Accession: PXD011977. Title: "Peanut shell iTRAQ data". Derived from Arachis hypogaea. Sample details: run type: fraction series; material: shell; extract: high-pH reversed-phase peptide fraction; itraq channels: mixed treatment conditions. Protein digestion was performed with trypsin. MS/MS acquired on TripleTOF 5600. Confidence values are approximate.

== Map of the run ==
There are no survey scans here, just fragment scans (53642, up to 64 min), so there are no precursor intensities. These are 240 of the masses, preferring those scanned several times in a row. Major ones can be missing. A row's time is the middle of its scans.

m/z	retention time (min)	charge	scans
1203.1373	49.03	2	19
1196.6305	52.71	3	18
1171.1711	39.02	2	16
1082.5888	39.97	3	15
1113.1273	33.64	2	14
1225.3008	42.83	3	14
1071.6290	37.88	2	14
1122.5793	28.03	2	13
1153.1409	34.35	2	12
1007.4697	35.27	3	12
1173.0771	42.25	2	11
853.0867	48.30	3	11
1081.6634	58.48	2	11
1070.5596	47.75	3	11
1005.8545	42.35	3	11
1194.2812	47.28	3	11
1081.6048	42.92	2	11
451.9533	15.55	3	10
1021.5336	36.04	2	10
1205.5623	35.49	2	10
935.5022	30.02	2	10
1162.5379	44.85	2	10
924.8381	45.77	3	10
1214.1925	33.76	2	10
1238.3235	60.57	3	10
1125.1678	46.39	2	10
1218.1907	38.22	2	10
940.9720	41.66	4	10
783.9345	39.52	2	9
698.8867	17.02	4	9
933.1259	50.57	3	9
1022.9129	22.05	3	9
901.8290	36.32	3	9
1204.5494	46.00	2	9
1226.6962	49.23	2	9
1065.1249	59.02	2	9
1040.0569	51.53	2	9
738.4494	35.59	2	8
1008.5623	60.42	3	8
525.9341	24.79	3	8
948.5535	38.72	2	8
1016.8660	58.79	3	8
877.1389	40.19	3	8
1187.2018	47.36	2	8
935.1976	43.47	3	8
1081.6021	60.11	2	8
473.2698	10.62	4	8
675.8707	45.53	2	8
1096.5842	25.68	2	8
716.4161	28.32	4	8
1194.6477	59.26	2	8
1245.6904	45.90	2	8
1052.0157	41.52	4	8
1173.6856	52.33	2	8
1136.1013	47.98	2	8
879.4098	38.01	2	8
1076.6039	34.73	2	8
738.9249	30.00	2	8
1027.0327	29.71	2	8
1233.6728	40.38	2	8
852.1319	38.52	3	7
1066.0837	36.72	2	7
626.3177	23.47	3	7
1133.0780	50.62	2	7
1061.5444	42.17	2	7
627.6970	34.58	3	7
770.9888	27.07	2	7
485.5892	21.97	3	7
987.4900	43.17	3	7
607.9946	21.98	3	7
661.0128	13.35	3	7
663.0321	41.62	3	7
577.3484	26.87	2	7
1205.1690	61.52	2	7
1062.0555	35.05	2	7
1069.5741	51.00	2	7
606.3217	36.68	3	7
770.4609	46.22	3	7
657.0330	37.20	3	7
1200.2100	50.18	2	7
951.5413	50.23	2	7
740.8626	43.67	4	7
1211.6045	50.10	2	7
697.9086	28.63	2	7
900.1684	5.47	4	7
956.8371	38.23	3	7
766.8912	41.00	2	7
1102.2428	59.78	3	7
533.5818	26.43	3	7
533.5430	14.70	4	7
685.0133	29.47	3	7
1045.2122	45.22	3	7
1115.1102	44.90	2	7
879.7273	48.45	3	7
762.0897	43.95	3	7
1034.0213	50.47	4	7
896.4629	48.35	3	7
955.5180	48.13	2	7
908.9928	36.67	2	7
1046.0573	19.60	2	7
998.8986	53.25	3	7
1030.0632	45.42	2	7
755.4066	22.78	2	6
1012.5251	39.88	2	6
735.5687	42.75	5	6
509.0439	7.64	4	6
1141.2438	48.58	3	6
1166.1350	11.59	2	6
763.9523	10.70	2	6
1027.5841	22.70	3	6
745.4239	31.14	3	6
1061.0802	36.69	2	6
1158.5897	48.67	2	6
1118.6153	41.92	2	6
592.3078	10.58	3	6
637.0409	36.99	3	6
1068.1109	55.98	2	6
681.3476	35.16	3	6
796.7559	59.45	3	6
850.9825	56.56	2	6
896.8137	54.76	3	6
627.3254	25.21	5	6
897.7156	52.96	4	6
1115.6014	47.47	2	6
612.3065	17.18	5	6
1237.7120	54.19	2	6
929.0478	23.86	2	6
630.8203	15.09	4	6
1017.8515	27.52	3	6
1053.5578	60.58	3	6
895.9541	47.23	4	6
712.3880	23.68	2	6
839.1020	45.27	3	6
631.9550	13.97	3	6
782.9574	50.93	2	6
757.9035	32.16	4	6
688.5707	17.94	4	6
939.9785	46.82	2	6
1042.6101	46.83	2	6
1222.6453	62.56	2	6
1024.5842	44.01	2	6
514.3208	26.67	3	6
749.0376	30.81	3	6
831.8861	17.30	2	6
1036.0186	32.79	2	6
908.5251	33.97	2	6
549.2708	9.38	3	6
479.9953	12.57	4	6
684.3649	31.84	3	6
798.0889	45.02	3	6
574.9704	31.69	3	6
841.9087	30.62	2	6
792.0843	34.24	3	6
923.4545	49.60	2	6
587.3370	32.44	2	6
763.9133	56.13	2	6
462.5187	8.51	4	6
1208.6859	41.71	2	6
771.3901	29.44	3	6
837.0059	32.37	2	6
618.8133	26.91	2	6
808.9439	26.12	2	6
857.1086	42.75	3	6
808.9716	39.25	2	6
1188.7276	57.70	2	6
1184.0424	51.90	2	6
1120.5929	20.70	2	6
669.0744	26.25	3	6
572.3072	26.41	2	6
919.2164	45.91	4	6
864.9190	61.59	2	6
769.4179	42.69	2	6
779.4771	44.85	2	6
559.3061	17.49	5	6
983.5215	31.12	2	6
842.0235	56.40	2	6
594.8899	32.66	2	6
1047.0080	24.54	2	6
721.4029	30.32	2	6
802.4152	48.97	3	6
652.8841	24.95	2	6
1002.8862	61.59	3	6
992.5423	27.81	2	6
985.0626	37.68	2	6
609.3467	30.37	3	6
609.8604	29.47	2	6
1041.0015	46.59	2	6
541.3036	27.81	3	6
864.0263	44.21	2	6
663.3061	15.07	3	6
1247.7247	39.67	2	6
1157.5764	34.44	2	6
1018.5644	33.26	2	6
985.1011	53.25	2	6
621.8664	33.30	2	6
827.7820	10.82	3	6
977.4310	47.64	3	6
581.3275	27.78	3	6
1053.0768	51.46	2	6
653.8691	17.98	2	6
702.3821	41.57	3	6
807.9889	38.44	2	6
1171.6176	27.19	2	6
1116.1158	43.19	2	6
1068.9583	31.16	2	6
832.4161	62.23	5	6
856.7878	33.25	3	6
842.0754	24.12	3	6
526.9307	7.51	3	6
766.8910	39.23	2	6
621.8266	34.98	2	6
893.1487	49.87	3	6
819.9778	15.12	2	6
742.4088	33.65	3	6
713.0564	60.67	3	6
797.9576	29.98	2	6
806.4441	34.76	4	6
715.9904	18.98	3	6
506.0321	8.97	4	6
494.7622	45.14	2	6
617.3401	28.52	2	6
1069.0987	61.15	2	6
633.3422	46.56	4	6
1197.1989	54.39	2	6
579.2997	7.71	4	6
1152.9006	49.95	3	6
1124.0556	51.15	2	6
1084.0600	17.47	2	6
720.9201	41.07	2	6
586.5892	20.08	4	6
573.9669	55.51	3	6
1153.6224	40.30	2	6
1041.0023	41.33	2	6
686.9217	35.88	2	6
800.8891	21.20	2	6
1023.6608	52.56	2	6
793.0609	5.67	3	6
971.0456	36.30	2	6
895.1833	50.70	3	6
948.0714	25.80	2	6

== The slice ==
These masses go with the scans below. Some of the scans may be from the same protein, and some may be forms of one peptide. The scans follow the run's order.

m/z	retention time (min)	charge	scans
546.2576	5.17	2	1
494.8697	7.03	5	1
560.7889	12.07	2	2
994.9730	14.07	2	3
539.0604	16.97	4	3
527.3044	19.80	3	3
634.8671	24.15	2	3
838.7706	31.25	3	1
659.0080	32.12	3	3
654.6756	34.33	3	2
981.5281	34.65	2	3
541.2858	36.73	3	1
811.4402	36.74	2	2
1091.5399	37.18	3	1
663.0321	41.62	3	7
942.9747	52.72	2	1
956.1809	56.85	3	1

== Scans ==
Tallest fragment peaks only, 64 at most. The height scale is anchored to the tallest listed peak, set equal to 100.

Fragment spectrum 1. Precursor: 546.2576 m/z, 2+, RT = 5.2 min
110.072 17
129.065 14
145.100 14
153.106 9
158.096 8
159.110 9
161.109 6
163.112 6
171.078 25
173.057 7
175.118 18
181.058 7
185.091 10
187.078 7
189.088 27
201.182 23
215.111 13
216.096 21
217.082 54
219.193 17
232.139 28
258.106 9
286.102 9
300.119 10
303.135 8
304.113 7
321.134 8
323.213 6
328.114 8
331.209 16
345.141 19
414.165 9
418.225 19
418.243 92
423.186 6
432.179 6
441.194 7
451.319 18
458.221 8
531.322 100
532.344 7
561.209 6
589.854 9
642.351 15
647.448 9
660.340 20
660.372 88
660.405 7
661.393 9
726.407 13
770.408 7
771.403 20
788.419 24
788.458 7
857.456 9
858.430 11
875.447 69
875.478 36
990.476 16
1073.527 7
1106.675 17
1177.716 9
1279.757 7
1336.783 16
Proposed peptide: DTQTDLWGR (98%)
Source protein: 1,3-beta-glucan synthase (Ahy_B03g068677, A0A445AAT7)
Explained peaks: y1 175.118; a2 189.088; y2-NH3 215.111; b2 217.082; y2 232.139; b3-NH3 328.114; b3 345.141; y3 418.225; int(QTDL) 458.221; b5 561.209; y7 875.447

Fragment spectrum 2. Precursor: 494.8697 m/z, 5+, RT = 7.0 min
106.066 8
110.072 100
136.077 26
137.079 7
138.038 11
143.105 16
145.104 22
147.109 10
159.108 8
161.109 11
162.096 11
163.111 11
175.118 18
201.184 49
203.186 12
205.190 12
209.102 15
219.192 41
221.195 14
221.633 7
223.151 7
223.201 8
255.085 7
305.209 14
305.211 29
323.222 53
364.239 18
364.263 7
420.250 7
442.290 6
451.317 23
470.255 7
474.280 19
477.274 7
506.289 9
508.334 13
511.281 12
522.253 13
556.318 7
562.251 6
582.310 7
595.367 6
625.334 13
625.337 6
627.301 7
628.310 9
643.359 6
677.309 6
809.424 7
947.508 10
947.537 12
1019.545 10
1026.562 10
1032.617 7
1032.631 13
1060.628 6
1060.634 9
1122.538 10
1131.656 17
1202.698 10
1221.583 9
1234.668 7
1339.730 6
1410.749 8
Proposed peptide: no peptide assigned

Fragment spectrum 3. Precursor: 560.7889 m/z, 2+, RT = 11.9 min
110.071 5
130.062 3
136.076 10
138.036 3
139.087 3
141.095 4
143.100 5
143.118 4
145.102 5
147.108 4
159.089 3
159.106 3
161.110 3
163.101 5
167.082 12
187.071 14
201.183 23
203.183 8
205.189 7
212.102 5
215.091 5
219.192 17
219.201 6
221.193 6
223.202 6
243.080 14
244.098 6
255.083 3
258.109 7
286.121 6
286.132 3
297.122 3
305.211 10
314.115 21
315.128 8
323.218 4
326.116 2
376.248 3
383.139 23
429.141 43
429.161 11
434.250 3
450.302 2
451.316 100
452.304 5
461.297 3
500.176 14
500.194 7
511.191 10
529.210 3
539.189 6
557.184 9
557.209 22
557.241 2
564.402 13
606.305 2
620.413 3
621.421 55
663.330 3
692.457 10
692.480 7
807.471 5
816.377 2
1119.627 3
Proposed peptide: no confident match

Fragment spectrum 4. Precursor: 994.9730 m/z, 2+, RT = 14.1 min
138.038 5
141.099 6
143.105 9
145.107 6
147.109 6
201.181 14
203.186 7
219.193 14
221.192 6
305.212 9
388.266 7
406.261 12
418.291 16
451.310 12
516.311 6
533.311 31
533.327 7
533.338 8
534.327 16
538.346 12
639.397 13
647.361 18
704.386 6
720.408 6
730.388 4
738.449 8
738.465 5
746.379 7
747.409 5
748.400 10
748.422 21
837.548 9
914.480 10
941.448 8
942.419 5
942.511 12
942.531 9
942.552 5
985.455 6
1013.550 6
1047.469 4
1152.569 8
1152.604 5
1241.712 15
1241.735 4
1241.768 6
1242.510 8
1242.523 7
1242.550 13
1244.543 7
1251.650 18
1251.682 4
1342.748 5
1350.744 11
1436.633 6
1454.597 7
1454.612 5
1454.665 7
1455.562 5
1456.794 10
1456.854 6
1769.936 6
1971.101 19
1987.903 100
Proposed peptide: unassigned

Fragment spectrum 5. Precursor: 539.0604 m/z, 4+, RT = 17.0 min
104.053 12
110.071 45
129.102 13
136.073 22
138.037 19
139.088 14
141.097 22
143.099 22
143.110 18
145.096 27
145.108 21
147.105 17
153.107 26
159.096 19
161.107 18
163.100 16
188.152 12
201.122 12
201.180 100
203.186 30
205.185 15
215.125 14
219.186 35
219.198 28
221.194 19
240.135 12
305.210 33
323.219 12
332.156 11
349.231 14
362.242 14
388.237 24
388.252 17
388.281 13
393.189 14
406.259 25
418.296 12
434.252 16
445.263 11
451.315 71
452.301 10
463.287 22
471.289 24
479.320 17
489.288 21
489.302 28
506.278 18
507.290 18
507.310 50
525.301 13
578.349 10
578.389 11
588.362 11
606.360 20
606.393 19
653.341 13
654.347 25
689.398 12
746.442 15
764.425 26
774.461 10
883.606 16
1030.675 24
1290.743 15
Proposed peptide: (+304.21)-TTVTGVEMFK(+304.21)K(+304.21) (99%)
Source protein: Elongation factor Tu (Ahy_B06g080075, A0A444YGW9)
Explained peaks: immonium M 104.053; tag ion 305.210; b1 406.259; y1 451.315; a2 479.320; b2-H2O 489.302; b2 507.310; a3 578.389; b3-H2O 588.362; b4-H2O 689.398; b5-H2O 746.442; y8++ 774.461; y2 883.606; y3 1030.675; y5 1290.743

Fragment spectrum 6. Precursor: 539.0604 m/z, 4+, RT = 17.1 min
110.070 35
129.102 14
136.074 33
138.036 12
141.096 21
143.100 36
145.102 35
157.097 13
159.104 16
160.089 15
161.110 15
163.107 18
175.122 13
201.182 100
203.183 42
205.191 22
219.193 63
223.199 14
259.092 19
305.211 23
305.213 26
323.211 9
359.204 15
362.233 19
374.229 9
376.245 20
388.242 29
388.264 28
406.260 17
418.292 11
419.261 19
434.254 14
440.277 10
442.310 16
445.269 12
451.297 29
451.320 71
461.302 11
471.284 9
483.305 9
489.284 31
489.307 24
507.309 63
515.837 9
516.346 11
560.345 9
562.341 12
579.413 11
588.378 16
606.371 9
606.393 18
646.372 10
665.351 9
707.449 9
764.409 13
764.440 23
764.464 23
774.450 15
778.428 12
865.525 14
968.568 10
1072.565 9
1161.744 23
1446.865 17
The same precursor as scan 5 and at about the same time. The peaks in common include that scan's b1, b2, y1 and y8++.
Proposed peptide: (+304.21)-TTVTGVEMFK(+304.21)K(+304.21) (99%)
Source protein: Elongation factor Tu (Ahy_B06g080075, A0A444YGW9)
Explained peaks: tag ion 305.211; b1 406.260; y2++ 442.310; y1 451.320; b2 507.309; y3++ 515.837; b3 606.371; b5 764.440; y8++ 774.450; y10-H2O++ 865.525; y4 1161.744; y7 1446.865

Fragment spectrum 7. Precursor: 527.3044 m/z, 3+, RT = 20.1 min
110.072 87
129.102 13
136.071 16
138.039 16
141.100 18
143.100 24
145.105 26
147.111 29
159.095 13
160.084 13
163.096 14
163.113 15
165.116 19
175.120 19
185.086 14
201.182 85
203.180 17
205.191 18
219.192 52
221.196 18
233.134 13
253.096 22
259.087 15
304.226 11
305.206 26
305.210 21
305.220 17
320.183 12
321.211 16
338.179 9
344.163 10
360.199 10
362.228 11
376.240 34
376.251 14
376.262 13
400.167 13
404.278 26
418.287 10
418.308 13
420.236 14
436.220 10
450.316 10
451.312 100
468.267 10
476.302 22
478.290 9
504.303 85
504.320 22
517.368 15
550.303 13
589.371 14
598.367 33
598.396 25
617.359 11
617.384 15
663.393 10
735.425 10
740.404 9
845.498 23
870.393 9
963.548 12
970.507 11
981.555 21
Proposed peptide: (+304.21)-AQIIDHFK(+304.21) (65%); (+304.21)-AQLIDHFK(+304.21) (30%)
Source protein: NmrA-like domain-containing protein (Ahy_A08g037518, A0A445BR63)
Explained peaks for the leading candidate: immonium H 110.072; tag ion 305.210; b1 376.251; y1 451.312; a2 476.302; b2 504.303; y2 598.396; b3 617.384; y3 735.425; b5 845.498; y5 963.548

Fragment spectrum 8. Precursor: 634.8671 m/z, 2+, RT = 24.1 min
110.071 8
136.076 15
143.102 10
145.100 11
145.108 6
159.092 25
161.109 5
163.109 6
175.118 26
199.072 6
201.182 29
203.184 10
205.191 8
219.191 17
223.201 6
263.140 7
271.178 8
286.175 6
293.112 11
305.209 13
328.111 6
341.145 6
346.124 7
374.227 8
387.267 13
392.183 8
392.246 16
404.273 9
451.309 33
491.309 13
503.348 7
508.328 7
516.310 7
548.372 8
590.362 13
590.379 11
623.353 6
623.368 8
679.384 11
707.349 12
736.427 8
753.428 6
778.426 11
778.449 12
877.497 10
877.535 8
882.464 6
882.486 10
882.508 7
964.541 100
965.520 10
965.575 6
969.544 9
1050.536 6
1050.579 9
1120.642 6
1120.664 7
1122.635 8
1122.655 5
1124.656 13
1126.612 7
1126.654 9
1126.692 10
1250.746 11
Proposed peptide: (+304.21)-SVVYEVLR (99%)
Source protein: Allene oxide synthase (Ahy_A03g016596, A0A445E3T0)
Explained peaks: immonium Y 136.076; y1 175.118; y2-NH3 271.178; tag ion 305.209; y3 387.267; int(VYE) 392.183; b1 392.246; b2 491.309; y4 516.310; b3 590.379; y5 679.384; y6 778.449; y7 877.497; b5 882.486

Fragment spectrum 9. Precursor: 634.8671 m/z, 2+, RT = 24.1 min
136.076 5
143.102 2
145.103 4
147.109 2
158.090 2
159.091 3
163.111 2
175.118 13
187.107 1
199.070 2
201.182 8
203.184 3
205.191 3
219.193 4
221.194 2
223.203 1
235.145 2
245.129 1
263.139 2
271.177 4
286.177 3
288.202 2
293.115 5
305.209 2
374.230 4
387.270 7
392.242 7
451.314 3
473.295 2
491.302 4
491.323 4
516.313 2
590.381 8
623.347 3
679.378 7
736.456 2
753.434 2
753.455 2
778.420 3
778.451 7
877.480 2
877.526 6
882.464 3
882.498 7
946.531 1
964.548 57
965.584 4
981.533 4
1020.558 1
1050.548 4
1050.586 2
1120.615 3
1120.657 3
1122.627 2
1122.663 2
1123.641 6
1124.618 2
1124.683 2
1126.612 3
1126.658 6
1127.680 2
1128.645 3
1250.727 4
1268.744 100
Same precursor as scan 8 and at about the same time. The peaks in common include that scan's b1, b3, b5, y1, y3, y4, y5 and y6.
Proposed peptide: (+304.21)-SVVYEVLR (99%)
Source protein: Allene oxide synthase (Ahy_A03g016596, A0A445E3T0)
Explained peaks: immonium Y 136.076; y1-NH3 158.090; y1 175.118; y2-NH3 271.177; y2 288.202; y3 387.270; b1 392.242; b2-H2O 473.295; y4 516.313; b3 590.381; y5 679.378; b4 753.455; y6 778.451; y7 877.526; b5 882.498; prec 1268.744

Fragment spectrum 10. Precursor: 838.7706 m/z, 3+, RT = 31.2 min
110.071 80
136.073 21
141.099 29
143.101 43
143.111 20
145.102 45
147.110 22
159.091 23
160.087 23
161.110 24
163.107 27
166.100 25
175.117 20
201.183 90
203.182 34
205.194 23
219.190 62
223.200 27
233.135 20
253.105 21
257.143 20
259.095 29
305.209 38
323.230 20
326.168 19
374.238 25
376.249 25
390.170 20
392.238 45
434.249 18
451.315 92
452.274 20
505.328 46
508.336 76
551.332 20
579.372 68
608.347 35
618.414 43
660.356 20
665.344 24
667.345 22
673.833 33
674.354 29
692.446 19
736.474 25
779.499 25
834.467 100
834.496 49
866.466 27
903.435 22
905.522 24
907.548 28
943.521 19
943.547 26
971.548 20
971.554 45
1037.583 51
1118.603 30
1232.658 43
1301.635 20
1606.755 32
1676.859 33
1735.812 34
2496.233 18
Proposed peptide: (+304.21)-SLLTDHFNNMEESLAGK(+304.21) (99%)
Source protein: Allene oxide synthase (Ahy_A03g016596, A0A445E3T0)
Explained peaks: immonium H 110.071; tag ion 305.209; b1 392.238; y1 451.315; b2 505.328; y2 508.336; y3 579.372; b3 618.414; b9-NH3++ 665.344; y5 779.499; b5 834.496; b13-NH3++ 903.435; a6 943.547; b6 971.548; y7 1037.583; b7 1118.603; b8 1232.658; b11 1606.755; b12 1735.812

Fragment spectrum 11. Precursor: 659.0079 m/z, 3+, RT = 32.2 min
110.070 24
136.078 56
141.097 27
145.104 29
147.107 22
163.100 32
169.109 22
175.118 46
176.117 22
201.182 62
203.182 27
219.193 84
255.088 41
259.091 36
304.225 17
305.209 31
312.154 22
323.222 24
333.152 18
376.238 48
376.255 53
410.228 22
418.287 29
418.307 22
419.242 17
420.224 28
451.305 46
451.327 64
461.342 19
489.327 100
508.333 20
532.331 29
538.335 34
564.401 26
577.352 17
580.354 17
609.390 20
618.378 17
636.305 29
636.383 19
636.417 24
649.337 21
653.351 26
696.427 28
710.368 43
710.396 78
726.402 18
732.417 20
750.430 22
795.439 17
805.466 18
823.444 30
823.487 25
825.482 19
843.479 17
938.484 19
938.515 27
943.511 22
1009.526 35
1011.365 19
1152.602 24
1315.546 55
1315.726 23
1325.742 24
Proposed peptide: (+304.21)-AIFNSEADIGTYTIR (99%)
Source protein: a variant or close relative of NmrA-like domain-containing protein (Ahy_A08g037518, A0A445BR63)
Explained peaks: immonium Y 136.078; y1 175.118; tag ion 305.209; b1 376.255; a2 461.342; b2 489.327; b3-H2O 618.378; y5 653.351; y6 710.396; b4-H2O 732.417; b4 750.430; y7-H2O 805.466; y8 938.484; y9 1009.526; b8 1152.602

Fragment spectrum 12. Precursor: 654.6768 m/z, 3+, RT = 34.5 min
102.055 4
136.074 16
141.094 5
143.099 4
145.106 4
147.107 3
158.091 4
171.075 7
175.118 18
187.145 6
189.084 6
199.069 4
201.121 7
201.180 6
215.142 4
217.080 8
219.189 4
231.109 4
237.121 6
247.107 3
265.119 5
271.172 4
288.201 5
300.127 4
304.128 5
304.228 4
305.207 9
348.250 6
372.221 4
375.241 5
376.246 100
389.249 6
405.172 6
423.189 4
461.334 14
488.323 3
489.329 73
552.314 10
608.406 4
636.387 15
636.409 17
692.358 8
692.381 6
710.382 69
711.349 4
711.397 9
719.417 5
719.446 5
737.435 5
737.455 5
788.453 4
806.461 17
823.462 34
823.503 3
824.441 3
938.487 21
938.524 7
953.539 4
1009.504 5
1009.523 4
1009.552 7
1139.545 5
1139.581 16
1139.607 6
Proposed peptide: (+304.21)-AIFTSEADIGTYTIR (99%)
Source protein: NmrA-like domain-containing protein (Ahy_A08g037518, A0A445BR63)
Explained peaks: immonium E 102.055; immonium Y 136.074; y1-NH3 158.091; y1 175.118; int(SE-H2O) 199.069; int(SE) 217.080; int(TY-CO) 237.121; int(TY-H2O) 247.107; int(TY) 265.119; y2-NH3 271.172; y2 288.201; a1 348.250; y3-NH3 372.221; b1 376.246; y3 389.249; a2 461.334; b2 489.329; y4 552.314; a3 608.406; b3 636.409; y6-H2O 692.381; y6 710.382; b4-H2O 719.446; b4 737.455; b5-H2O 806.461; y7 823.462; y8 938.487; y9 1009.523; b8 1139.581

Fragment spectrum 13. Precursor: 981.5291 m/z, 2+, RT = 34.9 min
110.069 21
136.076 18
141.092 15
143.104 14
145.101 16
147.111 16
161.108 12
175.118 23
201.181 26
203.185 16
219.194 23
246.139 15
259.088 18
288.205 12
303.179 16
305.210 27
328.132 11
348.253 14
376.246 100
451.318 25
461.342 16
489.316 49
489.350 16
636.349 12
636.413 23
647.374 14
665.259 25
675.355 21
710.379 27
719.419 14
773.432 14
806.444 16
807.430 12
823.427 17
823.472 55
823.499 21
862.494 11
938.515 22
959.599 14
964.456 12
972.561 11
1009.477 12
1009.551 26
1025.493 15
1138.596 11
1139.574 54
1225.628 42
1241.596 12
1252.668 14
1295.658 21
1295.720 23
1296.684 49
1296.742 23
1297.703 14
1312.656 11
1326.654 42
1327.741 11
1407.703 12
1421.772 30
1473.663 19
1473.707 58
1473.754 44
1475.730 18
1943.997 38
The same neutral mass as scan 12, in a different charge state and at about the same time. Recurring here: scan 12's b1, b3, b8, y1, y2, y6 and y7.
Proposed peptide: (+304.21)-AIFTSEADIGTYTIR (99%)
Source protein: NmrA-like domain-containing protein (Ahy_A08g037518, A0A445BR63)
Explained peaks: immonium Y 136.076; y1 175.118; y2 288.205; a1 348.253; b1 376.246; a2 461.342; b3 636.413; y6 710.379; y7-NH3 806.444; y7 823.472; y9 1009.551; y10 1138.596; b8 1139.574; y11 1225.628; b9 1252.668; y12 1326.654; y13 1473.707

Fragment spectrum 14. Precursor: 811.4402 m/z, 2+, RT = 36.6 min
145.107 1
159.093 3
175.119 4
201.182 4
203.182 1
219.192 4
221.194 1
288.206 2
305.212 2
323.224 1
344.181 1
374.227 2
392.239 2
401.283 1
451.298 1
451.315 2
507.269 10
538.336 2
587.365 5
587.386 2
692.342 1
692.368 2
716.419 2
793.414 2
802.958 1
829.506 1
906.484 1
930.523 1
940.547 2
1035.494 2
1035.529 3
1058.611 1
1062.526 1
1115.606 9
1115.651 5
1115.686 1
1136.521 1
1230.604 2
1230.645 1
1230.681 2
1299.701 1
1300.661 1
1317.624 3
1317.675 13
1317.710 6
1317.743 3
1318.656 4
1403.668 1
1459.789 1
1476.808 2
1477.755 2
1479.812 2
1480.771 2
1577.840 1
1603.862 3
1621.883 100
Proposed peptide: (+304.21)-SDGQTIEWLLR (99%)
Source protein: Transcription factor (DS421_19g670190, A0A6B9VGT4)
Explained peaks: immonium W 159.093; y1 175.119; y2 288.206; tag ion 305.212; int(TIE) 344.181; b1 392.239; y3 401.283; b2 507.269; y4 587.365; b4 692.342; y5 716.419; b5 793.414; y6 829.506; b6 906.484; y7 930.523; b7 1035.529; y8 1058.611; y9 1115.606; y10 1230.645; b9-NH3 1317.675; prec 1621.883

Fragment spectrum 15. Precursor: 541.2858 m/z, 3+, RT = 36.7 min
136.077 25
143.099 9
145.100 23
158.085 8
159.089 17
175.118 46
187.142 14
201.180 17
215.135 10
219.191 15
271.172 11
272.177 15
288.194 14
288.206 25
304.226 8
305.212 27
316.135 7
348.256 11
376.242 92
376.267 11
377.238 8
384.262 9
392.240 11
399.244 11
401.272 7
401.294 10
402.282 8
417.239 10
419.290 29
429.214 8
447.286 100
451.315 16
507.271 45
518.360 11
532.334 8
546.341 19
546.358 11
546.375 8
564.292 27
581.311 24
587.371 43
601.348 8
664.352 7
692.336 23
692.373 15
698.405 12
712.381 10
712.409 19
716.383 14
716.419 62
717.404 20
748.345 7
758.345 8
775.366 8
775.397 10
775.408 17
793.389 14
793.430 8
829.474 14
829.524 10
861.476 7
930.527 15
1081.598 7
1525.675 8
The same neutral mass as scan 14, in a different charge state and at about the same time. The peaks in common include that scan's b1, b2, y1, y2, y3, y4, y5 and y7.
Proposed peptide: (+304.21)-SDGQTIEWLLR (99%)
Source protein: Transcription factor (DS421_19g670190, A0A6B9VGT4)
Explained peaks: immonium W 159.089; y1 175.118; y2-NH3 271.172; y2 288.206; tag ion 305.212; y3-NH3 384.262; b1 392.240; y3 401.294; int(IEW) 429.214; b2 507.271; b3 564.292; y4 587.371; y5-H2O 698.405; y5 716.419; b5-H2O 775.397; b5 793.389; y7 930.527

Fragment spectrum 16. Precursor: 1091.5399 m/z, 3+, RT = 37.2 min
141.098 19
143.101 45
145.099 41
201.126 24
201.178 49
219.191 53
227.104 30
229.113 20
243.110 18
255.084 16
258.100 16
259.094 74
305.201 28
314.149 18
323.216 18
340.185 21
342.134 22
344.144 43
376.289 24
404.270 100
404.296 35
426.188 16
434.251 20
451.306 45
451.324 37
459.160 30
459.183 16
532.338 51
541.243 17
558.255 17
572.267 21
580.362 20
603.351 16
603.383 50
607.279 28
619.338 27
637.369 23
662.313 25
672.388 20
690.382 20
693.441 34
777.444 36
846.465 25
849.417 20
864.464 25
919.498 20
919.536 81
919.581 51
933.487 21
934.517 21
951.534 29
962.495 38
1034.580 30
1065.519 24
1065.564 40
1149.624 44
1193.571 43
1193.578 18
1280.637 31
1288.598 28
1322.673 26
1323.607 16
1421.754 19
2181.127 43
Proposed peptide: (+304.21)-VQASSSSNQEVDLDDLMDDPELEK(+304.21) (99%)
Source protein: Thioredoxin domain-containing protein (Ahy_A10g049771, A0A445B7W4)
Explained peaks: int(PEL) 340.185; int(DPE) 342.134; int(EVD) 344.144; a1 376.289; y1 451.324; int(SNQE) 459.183; b2 532.338; y2 580.362; b3 603.383; b4-H2O 672.388; y3 693.441; b5 777.444; b6-H2O 846.465; b6 864.464; y5 919.536; b7-H2O 933.487; y6 1034.580; b8 1065.564; y8 1280.637; b10 1322.673

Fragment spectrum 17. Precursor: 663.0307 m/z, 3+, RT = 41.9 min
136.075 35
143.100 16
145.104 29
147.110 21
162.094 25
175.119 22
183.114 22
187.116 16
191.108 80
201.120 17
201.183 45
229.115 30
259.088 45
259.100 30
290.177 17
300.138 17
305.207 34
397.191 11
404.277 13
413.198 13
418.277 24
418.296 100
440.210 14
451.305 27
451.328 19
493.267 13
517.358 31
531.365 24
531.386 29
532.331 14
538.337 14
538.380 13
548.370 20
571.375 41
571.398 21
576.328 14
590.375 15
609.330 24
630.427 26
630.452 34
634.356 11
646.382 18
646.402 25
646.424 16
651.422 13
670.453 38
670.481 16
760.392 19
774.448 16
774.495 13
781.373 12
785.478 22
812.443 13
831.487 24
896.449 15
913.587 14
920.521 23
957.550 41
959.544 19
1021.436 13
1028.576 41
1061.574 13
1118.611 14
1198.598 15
Proposed peptide: (+304.21)-ILDQGQAGDN(+0.98)VGLLLR (99%)
Source protein: Elongation factor Tu (Ahy_B06g080075, A0A444YGW9)
Explained peaks: y1 175.119; b1 418.296; b2 531.386; y5 571.398; b3 646.402; y6 670.453; y7 785.478; b5 831.487; y9 957.550; b6 959.544; y10 1028.576

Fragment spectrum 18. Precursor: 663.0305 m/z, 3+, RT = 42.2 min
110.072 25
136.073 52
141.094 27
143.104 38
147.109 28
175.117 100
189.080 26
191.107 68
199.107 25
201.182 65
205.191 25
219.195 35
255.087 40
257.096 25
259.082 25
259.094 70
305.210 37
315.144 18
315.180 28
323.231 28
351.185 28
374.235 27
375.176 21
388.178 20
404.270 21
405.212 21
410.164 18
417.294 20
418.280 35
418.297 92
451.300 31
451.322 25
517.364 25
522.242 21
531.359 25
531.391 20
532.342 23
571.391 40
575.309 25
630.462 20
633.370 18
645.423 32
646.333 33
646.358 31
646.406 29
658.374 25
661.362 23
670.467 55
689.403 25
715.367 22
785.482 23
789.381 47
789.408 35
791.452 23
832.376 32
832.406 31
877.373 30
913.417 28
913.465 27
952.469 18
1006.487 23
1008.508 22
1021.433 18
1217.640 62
Same precursor as scan 17 and at about the same time. Recurring here: scan 17's b1, b3, y1, y5, y6 and y7.
Proposed peptide: (+304.21)-ILDQGQAGDN(+0.98)VGLLLR (70%)
Source protein: Elongation factor Tu (Ahy_B06g080075, A0A444YGW9), if the peptide is right
Explained peaks: y1 175.117; tag ion 305.210; b1 418.297; y5 571.391; b3 646.406; y6 670.467; y7 785.482

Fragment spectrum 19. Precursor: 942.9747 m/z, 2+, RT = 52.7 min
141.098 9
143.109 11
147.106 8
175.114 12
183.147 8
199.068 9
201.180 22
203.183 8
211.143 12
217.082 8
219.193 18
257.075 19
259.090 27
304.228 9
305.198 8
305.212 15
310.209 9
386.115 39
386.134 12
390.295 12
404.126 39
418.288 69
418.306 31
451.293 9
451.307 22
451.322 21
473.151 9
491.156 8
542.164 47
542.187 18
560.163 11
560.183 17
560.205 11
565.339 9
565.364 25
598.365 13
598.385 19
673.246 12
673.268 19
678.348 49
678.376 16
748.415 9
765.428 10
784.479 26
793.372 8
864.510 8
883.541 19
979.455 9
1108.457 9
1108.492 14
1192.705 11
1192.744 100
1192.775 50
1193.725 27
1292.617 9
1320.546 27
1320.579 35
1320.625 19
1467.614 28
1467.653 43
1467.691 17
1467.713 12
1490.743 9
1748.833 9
Proposed peptide: (+304.21)-IFPDEWDNFLER (99%)
Source protein: 1,3-beta-glucan synthase (Ahy_B03g068677, A0A445AAT7)
Explained peaks: y1 175.114; tag ion 305.212; a1 390.295; b1 418.288; b2 565.364; y5 678.348; y6 793.372; y7 979.455; y8 1108.492; y10 1320.579; y11 1467.653

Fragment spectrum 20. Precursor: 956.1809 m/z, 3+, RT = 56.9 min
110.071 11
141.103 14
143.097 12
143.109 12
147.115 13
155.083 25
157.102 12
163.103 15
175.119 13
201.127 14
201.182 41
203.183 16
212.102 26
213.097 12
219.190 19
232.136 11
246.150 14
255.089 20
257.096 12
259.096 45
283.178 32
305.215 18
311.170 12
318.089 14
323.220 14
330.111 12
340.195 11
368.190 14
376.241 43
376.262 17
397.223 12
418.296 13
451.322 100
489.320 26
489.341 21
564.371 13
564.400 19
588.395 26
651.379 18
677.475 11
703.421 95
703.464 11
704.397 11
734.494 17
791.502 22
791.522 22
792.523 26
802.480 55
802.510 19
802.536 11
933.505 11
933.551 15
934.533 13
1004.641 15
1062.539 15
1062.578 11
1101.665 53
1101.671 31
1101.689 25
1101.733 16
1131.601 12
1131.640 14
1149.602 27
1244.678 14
Proposed peptide: (+304.21)-ALVDVMESLSDDADPGGVGGLIK(+304.21) (99%)
Source protein: 1,3-beta-glucan synthase (Ahy_B03g068677, A0A445AAT7)
Explained peaks: int(PGG) 212.102; int(PGGV) 311.170; int(PGGVG) 368.190; y1 451.322; b2 489.341; y2 564.400; b3 588.395; y3 677.475; b4 703.421; y4 734.494; y5 791.522; b5 802.510; b6 933.551; y8 1004.641; b7 1062.578; y9 1101.689; b8-H2O 1131.601; b8 1149.602; b9-H2O 1244.678

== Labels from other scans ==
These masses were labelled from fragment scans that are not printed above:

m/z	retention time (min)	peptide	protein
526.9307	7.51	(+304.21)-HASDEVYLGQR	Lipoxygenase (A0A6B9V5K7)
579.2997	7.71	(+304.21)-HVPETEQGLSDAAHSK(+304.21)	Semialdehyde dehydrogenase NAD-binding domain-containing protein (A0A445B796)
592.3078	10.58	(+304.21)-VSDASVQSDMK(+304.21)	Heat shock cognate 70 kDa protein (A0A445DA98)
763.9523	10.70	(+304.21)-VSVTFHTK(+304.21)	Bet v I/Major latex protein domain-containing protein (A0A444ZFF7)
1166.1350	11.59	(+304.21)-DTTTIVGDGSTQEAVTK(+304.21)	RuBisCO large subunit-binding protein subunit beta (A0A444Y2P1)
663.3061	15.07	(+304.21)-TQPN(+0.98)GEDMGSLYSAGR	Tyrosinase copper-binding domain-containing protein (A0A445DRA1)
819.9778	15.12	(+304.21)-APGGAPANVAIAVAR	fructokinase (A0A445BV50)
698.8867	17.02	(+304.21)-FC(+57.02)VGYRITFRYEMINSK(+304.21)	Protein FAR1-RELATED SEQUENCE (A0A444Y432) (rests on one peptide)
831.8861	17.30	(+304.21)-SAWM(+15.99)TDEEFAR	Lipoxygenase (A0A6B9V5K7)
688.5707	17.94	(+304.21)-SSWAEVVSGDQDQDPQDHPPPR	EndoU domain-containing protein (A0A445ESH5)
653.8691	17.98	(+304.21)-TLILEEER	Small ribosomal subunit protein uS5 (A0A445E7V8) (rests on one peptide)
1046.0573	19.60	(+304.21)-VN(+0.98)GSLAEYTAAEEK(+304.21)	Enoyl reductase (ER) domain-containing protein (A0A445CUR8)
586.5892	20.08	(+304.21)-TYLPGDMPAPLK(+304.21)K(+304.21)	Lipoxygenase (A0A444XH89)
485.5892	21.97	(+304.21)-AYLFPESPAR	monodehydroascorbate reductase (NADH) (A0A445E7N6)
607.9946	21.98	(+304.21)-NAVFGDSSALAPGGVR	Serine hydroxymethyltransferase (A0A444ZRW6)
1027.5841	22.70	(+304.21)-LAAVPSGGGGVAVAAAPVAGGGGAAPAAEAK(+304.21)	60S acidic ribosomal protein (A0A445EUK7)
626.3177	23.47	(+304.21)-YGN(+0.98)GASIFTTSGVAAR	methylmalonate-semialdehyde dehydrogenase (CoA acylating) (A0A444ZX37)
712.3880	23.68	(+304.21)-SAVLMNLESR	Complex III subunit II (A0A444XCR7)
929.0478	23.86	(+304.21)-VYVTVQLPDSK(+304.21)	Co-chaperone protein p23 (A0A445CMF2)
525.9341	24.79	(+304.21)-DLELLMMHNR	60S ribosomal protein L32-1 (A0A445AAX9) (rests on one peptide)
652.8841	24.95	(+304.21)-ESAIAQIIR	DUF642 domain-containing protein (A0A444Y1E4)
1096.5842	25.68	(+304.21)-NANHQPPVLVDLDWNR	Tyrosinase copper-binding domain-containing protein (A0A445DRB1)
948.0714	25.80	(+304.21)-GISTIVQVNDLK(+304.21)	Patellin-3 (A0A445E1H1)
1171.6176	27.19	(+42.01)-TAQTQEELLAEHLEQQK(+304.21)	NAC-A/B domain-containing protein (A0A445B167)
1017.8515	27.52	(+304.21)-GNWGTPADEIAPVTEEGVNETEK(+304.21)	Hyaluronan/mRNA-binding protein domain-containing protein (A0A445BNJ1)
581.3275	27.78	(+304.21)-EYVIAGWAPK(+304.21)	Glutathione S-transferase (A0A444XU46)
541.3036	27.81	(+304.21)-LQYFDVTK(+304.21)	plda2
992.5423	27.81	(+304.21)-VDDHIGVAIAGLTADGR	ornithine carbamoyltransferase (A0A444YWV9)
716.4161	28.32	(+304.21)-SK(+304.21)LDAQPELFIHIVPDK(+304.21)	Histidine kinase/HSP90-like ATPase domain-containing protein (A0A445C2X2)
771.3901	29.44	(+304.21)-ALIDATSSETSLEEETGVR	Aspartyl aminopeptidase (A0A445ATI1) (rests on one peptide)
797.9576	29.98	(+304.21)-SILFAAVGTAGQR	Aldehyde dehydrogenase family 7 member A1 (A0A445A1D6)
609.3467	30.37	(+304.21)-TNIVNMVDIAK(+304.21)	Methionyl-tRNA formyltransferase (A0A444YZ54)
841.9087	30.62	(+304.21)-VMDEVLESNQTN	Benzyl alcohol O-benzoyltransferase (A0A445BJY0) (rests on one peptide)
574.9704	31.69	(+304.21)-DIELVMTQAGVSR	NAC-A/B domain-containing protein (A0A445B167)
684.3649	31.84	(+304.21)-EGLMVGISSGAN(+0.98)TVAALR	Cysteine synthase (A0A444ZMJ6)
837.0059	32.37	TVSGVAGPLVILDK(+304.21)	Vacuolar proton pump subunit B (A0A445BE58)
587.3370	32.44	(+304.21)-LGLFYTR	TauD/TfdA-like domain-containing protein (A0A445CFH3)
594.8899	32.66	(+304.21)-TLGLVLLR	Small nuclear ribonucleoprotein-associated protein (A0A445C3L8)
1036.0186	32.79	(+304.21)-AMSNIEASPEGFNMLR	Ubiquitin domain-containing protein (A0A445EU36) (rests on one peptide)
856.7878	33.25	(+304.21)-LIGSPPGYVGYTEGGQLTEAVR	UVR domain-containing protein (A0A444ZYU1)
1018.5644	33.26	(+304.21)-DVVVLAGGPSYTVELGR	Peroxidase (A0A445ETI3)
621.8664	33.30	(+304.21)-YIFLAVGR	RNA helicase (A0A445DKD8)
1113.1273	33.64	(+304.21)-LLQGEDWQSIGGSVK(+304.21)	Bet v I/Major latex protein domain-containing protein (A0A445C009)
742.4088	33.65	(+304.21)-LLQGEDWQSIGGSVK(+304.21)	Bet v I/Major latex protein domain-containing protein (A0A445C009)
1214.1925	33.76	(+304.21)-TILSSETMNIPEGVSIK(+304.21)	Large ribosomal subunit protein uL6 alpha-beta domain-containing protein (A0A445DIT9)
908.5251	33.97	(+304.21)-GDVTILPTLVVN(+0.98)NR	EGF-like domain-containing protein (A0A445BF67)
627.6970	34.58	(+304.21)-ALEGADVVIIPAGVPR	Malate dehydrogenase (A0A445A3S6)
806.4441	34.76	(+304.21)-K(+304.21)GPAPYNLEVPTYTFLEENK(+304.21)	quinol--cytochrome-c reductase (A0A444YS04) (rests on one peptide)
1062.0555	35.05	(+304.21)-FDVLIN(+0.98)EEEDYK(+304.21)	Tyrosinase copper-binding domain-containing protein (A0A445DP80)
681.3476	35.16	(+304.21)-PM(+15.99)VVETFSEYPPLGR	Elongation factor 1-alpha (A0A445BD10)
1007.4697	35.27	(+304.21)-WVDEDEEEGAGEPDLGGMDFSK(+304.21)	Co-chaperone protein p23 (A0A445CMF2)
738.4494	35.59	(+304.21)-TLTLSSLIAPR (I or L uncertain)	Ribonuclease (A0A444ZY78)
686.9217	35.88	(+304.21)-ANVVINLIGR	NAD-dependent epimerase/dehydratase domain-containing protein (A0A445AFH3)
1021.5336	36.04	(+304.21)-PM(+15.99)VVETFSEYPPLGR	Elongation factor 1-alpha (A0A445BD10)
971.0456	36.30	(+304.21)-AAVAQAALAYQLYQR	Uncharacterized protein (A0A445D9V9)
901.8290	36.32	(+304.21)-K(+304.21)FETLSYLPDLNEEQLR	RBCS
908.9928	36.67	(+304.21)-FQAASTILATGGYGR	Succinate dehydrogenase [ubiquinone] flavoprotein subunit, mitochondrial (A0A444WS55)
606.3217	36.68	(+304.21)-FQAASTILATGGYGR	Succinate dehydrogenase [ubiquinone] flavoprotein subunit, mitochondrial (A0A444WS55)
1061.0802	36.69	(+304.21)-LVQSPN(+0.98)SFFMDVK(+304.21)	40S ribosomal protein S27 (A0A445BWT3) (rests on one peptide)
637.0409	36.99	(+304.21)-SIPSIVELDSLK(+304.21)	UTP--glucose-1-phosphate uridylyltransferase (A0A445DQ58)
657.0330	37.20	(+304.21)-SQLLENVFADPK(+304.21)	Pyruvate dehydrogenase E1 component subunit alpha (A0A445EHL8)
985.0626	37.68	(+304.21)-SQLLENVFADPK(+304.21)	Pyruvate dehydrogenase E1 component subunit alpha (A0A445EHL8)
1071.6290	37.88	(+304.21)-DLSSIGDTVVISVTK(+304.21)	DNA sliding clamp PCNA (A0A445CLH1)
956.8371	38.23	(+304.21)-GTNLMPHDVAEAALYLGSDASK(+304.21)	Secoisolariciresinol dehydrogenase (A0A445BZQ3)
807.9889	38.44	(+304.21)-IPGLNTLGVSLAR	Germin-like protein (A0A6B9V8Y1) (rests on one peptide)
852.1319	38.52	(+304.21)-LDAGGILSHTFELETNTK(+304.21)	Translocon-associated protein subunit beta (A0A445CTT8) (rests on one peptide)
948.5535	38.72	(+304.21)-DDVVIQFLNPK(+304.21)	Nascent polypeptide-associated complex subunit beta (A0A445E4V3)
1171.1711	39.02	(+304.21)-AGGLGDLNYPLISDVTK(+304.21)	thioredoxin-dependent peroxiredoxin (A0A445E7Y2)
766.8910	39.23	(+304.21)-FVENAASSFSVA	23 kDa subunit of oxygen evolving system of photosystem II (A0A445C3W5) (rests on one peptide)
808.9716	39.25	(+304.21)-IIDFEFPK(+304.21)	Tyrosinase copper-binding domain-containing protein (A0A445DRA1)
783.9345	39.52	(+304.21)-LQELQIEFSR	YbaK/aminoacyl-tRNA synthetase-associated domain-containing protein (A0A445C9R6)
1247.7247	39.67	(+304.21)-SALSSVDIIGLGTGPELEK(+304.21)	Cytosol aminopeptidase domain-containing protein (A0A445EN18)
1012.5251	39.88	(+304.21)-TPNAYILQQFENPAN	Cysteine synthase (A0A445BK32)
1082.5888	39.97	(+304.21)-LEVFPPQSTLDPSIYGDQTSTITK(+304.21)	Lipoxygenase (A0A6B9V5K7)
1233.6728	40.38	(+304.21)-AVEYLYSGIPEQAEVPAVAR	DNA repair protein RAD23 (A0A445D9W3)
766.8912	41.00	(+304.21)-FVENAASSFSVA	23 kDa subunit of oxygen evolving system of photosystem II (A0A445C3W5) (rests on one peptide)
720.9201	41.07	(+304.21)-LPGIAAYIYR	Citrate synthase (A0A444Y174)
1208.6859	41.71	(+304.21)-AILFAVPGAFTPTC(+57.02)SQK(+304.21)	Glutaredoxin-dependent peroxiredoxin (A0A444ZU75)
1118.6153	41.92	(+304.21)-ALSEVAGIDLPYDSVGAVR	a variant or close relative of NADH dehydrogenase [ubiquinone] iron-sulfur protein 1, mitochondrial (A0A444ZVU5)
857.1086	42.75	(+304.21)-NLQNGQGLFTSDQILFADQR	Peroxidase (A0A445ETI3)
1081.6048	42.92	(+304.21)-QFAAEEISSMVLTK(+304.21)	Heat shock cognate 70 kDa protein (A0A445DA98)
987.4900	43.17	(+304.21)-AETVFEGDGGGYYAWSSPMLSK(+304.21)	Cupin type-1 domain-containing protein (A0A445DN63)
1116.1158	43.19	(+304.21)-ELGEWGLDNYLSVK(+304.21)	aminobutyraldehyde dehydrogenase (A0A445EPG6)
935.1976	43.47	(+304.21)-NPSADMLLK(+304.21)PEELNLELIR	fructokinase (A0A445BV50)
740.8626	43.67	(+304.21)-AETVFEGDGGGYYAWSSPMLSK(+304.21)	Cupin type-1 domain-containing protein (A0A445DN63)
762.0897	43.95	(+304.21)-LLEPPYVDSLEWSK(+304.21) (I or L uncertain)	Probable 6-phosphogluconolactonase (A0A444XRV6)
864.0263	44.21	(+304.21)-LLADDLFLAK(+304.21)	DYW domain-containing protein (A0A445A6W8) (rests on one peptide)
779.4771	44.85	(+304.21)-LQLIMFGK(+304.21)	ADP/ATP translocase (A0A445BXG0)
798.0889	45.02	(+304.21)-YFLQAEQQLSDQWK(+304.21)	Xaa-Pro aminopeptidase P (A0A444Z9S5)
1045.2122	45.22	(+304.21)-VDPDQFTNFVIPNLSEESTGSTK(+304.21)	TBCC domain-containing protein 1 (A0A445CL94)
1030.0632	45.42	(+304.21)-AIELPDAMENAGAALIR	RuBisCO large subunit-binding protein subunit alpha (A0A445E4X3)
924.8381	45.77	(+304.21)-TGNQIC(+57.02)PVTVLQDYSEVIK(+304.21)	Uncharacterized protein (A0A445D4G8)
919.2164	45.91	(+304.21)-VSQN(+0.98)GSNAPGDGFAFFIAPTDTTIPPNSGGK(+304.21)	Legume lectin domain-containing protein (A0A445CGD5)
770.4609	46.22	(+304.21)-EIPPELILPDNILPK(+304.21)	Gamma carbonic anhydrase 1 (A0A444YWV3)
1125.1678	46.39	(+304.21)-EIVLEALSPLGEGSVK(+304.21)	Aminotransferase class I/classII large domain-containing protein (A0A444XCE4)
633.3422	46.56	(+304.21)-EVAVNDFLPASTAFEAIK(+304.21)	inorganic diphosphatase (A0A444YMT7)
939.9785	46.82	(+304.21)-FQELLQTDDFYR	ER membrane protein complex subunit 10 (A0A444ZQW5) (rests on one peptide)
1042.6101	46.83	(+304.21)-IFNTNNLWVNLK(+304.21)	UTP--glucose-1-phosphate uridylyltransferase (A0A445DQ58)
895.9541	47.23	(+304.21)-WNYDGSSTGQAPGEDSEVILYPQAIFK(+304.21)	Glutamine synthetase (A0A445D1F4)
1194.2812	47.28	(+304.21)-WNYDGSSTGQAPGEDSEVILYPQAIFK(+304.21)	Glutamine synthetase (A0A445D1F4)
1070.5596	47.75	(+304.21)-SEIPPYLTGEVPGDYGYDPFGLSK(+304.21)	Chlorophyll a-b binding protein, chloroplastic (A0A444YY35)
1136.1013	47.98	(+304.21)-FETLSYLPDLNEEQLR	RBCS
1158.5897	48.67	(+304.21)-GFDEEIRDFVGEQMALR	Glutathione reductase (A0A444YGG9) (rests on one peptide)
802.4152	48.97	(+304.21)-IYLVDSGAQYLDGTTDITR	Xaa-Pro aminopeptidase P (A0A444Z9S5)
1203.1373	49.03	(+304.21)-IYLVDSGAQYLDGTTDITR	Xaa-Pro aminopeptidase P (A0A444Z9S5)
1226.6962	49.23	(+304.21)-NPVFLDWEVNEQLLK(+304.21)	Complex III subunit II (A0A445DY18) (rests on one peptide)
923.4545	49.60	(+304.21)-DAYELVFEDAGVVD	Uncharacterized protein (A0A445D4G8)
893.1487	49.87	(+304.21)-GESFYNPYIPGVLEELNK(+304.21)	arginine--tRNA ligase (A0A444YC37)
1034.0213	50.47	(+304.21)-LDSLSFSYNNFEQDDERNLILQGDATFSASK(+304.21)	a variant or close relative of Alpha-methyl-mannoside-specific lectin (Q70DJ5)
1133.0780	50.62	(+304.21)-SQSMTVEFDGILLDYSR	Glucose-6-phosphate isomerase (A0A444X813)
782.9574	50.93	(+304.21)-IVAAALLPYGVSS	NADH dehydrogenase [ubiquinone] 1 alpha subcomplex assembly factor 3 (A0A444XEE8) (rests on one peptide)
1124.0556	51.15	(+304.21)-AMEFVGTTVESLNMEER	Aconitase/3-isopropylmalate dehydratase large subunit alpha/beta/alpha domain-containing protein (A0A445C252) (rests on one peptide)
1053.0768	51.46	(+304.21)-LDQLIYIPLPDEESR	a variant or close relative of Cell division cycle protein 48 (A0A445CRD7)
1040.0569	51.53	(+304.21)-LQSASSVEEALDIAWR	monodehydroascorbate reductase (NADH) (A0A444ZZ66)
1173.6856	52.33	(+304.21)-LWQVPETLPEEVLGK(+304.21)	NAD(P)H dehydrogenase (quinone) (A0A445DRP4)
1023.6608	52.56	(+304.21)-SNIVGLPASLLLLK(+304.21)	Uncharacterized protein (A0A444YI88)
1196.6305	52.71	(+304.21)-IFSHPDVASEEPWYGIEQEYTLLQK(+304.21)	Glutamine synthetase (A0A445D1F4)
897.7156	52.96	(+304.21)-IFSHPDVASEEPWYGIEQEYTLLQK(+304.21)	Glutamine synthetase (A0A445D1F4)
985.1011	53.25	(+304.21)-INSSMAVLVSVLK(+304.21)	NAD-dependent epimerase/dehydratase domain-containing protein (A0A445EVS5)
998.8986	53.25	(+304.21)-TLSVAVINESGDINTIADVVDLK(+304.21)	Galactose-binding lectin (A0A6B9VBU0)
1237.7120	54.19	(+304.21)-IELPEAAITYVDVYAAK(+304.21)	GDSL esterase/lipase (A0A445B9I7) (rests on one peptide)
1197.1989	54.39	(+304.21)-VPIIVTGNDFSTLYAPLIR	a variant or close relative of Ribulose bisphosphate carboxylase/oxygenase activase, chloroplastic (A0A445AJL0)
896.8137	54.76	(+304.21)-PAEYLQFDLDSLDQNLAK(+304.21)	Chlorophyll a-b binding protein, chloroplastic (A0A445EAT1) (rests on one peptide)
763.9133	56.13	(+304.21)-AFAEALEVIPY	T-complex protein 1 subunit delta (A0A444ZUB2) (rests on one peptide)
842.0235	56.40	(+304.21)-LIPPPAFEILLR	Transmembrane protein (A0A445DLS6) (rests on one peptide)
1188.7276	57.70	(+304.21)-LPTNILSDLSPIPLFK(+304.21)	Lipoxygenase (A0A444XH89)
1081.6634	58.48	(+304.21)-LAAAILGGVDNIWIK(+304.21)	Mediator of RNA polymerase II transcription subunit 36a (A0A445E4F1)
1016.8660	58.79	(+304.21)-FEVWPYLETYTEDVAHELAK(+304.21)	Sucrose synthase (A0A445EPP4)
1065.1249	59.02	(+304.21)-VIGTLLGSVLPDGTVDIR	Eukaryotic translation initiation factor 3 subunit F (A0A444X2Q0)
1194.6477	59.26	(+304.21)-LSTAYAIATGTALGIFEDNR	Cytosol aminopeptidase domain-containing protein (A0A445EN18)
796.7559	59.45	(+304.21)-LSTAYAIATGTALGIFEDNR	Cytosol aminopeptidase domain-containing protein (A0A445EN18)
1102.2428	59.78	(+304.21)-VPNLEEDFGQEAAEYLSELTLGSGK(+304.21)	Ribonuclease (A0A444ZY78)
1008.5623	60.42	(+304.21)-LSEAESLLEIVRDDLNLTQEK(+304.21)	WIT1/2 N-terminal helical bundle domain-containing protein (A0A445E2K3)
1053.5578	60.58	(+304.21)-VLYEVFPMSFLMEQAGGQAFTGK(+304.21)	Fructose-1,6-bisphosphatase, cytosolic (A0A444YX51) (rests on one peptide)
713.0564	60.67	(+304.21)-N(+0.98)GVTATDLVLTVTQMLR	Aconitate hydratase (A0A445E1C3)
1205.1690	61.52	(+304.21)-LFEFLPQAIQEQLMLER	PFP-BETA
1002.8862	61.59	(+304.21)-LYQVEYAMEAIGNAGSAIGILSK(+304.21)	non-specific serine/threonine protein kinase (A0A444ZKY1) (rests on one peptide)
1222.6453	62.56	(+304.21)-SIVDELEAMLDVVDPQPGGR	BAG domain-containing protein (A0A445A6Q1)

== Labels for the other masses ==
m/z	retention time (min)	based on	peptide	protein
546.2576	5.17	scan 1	DTQTDLWGR	1,3-beta-glucan synthase (A0A445AAT7)
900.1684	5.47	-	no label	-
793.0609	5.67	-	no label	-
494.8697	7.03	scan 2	no label	-
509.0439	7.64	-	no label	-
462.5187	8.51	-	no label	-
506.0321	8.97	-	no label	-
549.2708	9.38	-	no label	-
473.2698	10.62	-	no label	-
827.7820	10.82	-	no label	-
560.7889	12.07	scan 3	no label	-
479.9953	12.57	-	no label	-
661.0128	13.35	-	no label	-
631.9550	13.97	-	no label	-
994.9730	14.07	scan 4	no label	-
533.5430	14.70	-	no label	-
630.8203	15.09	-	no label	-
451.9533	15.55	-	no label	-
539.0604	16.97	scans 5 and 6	(+304.21)-TTVTGVEMFK(+304.21)K(+304.21)	Elongation factor Tu (A0A444YGW9)
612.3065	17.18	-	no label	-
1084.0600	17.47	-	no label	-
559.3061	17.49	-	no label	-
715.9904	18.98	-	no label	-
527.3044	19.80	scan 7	(+304.21)-AQIIDHFK(+304.21) (I or L uncertain)	NmrA-like domain-containing protein (A0A445BR63)
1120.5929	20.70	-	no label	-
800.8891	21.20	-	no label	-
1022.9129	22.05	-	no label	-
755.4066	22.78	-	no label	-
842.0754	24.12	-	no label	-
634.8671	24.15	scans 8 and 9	(+304.21)-SVVYEVLR	Allene oxide synthase (A0A445E3T0)
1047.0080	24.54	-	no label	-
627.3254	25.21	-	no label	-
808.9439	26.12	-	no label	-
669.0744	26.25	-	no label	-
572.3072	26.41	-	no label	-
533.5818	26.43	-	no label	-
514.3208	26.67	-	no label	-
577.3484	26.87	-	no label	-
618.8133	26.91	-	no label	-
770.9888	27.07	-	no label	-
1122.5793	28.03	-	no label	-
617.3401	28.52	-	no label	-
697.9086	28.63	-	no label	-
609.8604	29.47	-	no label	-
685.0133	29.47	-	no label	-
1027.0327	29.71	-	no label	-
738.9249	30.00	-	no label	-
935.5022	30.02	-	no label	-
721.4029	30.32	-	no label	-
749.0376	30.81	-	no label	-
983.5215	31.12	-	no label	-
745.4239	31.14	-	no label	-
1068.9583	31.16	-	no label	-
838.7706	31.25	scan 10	(+304.21)-SLLTDHFNNMEESLAGK(+304.21)	Allene oxide synthase (A0A445E3T0)
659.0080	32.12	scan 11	(+304.21)-AIFNSEADIGTYTIR	a variant or close relative of NmrA-like domain-containing protein (A0A445BR63)
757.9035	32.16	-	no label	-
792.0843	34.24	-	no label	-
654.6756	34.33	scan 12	(+304.21)-AIFTSEADIGTYTIR	NmrA-like domain-containing protein (A0A445BR63)
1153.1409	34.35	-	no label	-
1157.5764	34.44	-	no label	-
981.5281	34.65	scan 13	(+304.21)-AIFTSEADIGTYTIR	NmrA-like domain-containing protein (A0A445BR63)
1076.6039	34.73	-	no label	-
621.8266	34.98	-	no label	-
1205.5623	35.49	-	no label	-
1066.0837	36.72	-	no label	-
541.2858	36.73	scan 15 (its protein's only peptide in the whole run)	(+304.21)-SDGQTIEWLLR	Transcription factor (A0A6B9VGT4) (rests on one peptide)
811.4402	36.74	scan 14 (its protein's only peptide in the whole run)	(+304.21)-SDGQTIEWLLR	Transcription factor (A0A6B9VGT4) (rests on one peptide)
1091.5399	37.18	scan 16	(+304.21)-VQASSSSNQEVDLDDLMDDPELEK(+304.21)	Thioredoxin domain-containing protein (A0A445B7W4)
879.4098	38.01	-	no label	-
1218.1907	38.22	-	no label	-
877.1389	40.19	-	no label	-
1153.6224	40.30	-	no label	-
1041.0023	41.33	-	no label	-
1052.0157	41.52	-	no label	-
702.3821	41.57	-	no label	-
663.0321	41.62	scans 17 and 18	(+304.21)-ILDQGQAGDN(+0.98)VGLLLR	Elongation factor Tu (A0A444YGW9)
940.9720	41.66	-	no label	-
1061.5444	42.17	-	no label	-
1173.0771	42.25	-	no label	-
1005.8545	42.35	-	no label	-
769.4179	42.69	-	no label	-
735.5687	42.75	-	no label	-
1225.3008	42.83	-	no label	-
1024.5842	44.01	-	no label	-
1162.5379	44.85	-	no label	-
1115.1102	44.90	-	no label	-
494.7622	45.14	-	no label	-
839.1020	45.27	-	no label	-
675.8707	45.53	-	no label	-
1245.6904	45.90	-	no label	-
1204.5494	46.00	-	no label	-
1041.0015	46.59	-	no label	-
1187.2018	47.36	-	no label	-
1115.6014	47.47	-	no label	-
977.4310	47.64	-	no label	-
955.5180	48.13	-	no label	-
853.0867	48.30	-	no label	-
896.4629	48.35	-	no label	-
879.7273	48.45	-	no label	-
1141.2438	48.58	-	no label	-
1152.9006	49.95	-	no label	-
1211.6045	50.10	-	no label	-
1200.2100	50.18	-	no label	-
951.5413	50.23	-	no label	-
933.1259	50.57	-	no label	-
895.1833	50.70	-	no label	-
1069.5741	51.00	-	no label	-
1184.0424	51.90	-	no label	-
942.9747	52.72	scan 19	(+304.21)-IFPDEWDNFLER	1,3-beta-glucan synthase (A0A445AAT7)
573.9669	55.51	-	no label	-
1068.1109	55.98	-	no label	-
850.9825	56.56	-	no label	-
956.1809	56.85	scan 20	(+304.21)-ALVDVMESLSDDADPGGVGGLIK(+304.21)	1,3-beta-glucan synthase (A0A445AAT7)
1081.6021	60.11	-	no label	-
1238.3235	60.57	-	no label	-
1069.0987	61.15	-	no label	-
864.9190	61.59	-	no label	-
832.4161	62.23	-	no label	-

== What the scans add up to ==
- Scans 1, 19 and 20: 3 peptides of 1,3-beta-glucan synthase (Ahy_B03g068677, A0A445AAT7). These scans cover residues 174-196, 866-874 and 1098-1109 of its 1905 residues.
- Scans 5, 6 and 17: 2 peptides of Elongation factor Tu (Ahy_B06g080075, A0A444YGW9). These scans cover residues 314-340 of its 454 residues. Scan 18 may belong here too.
- Scans 7, 11, 12 and 13: 3 peptides of NmrA-like domain-containing protein (Ahy_A08g037518, A0A445BR63) or of its close relatives.
- Scans 8, 9 and 10: 2 peptides of Allene oxide synthase (Ahy_A03g016596, A0A445E3T0). These scans cover residues 149-165 and 341-348 of its 483 residues.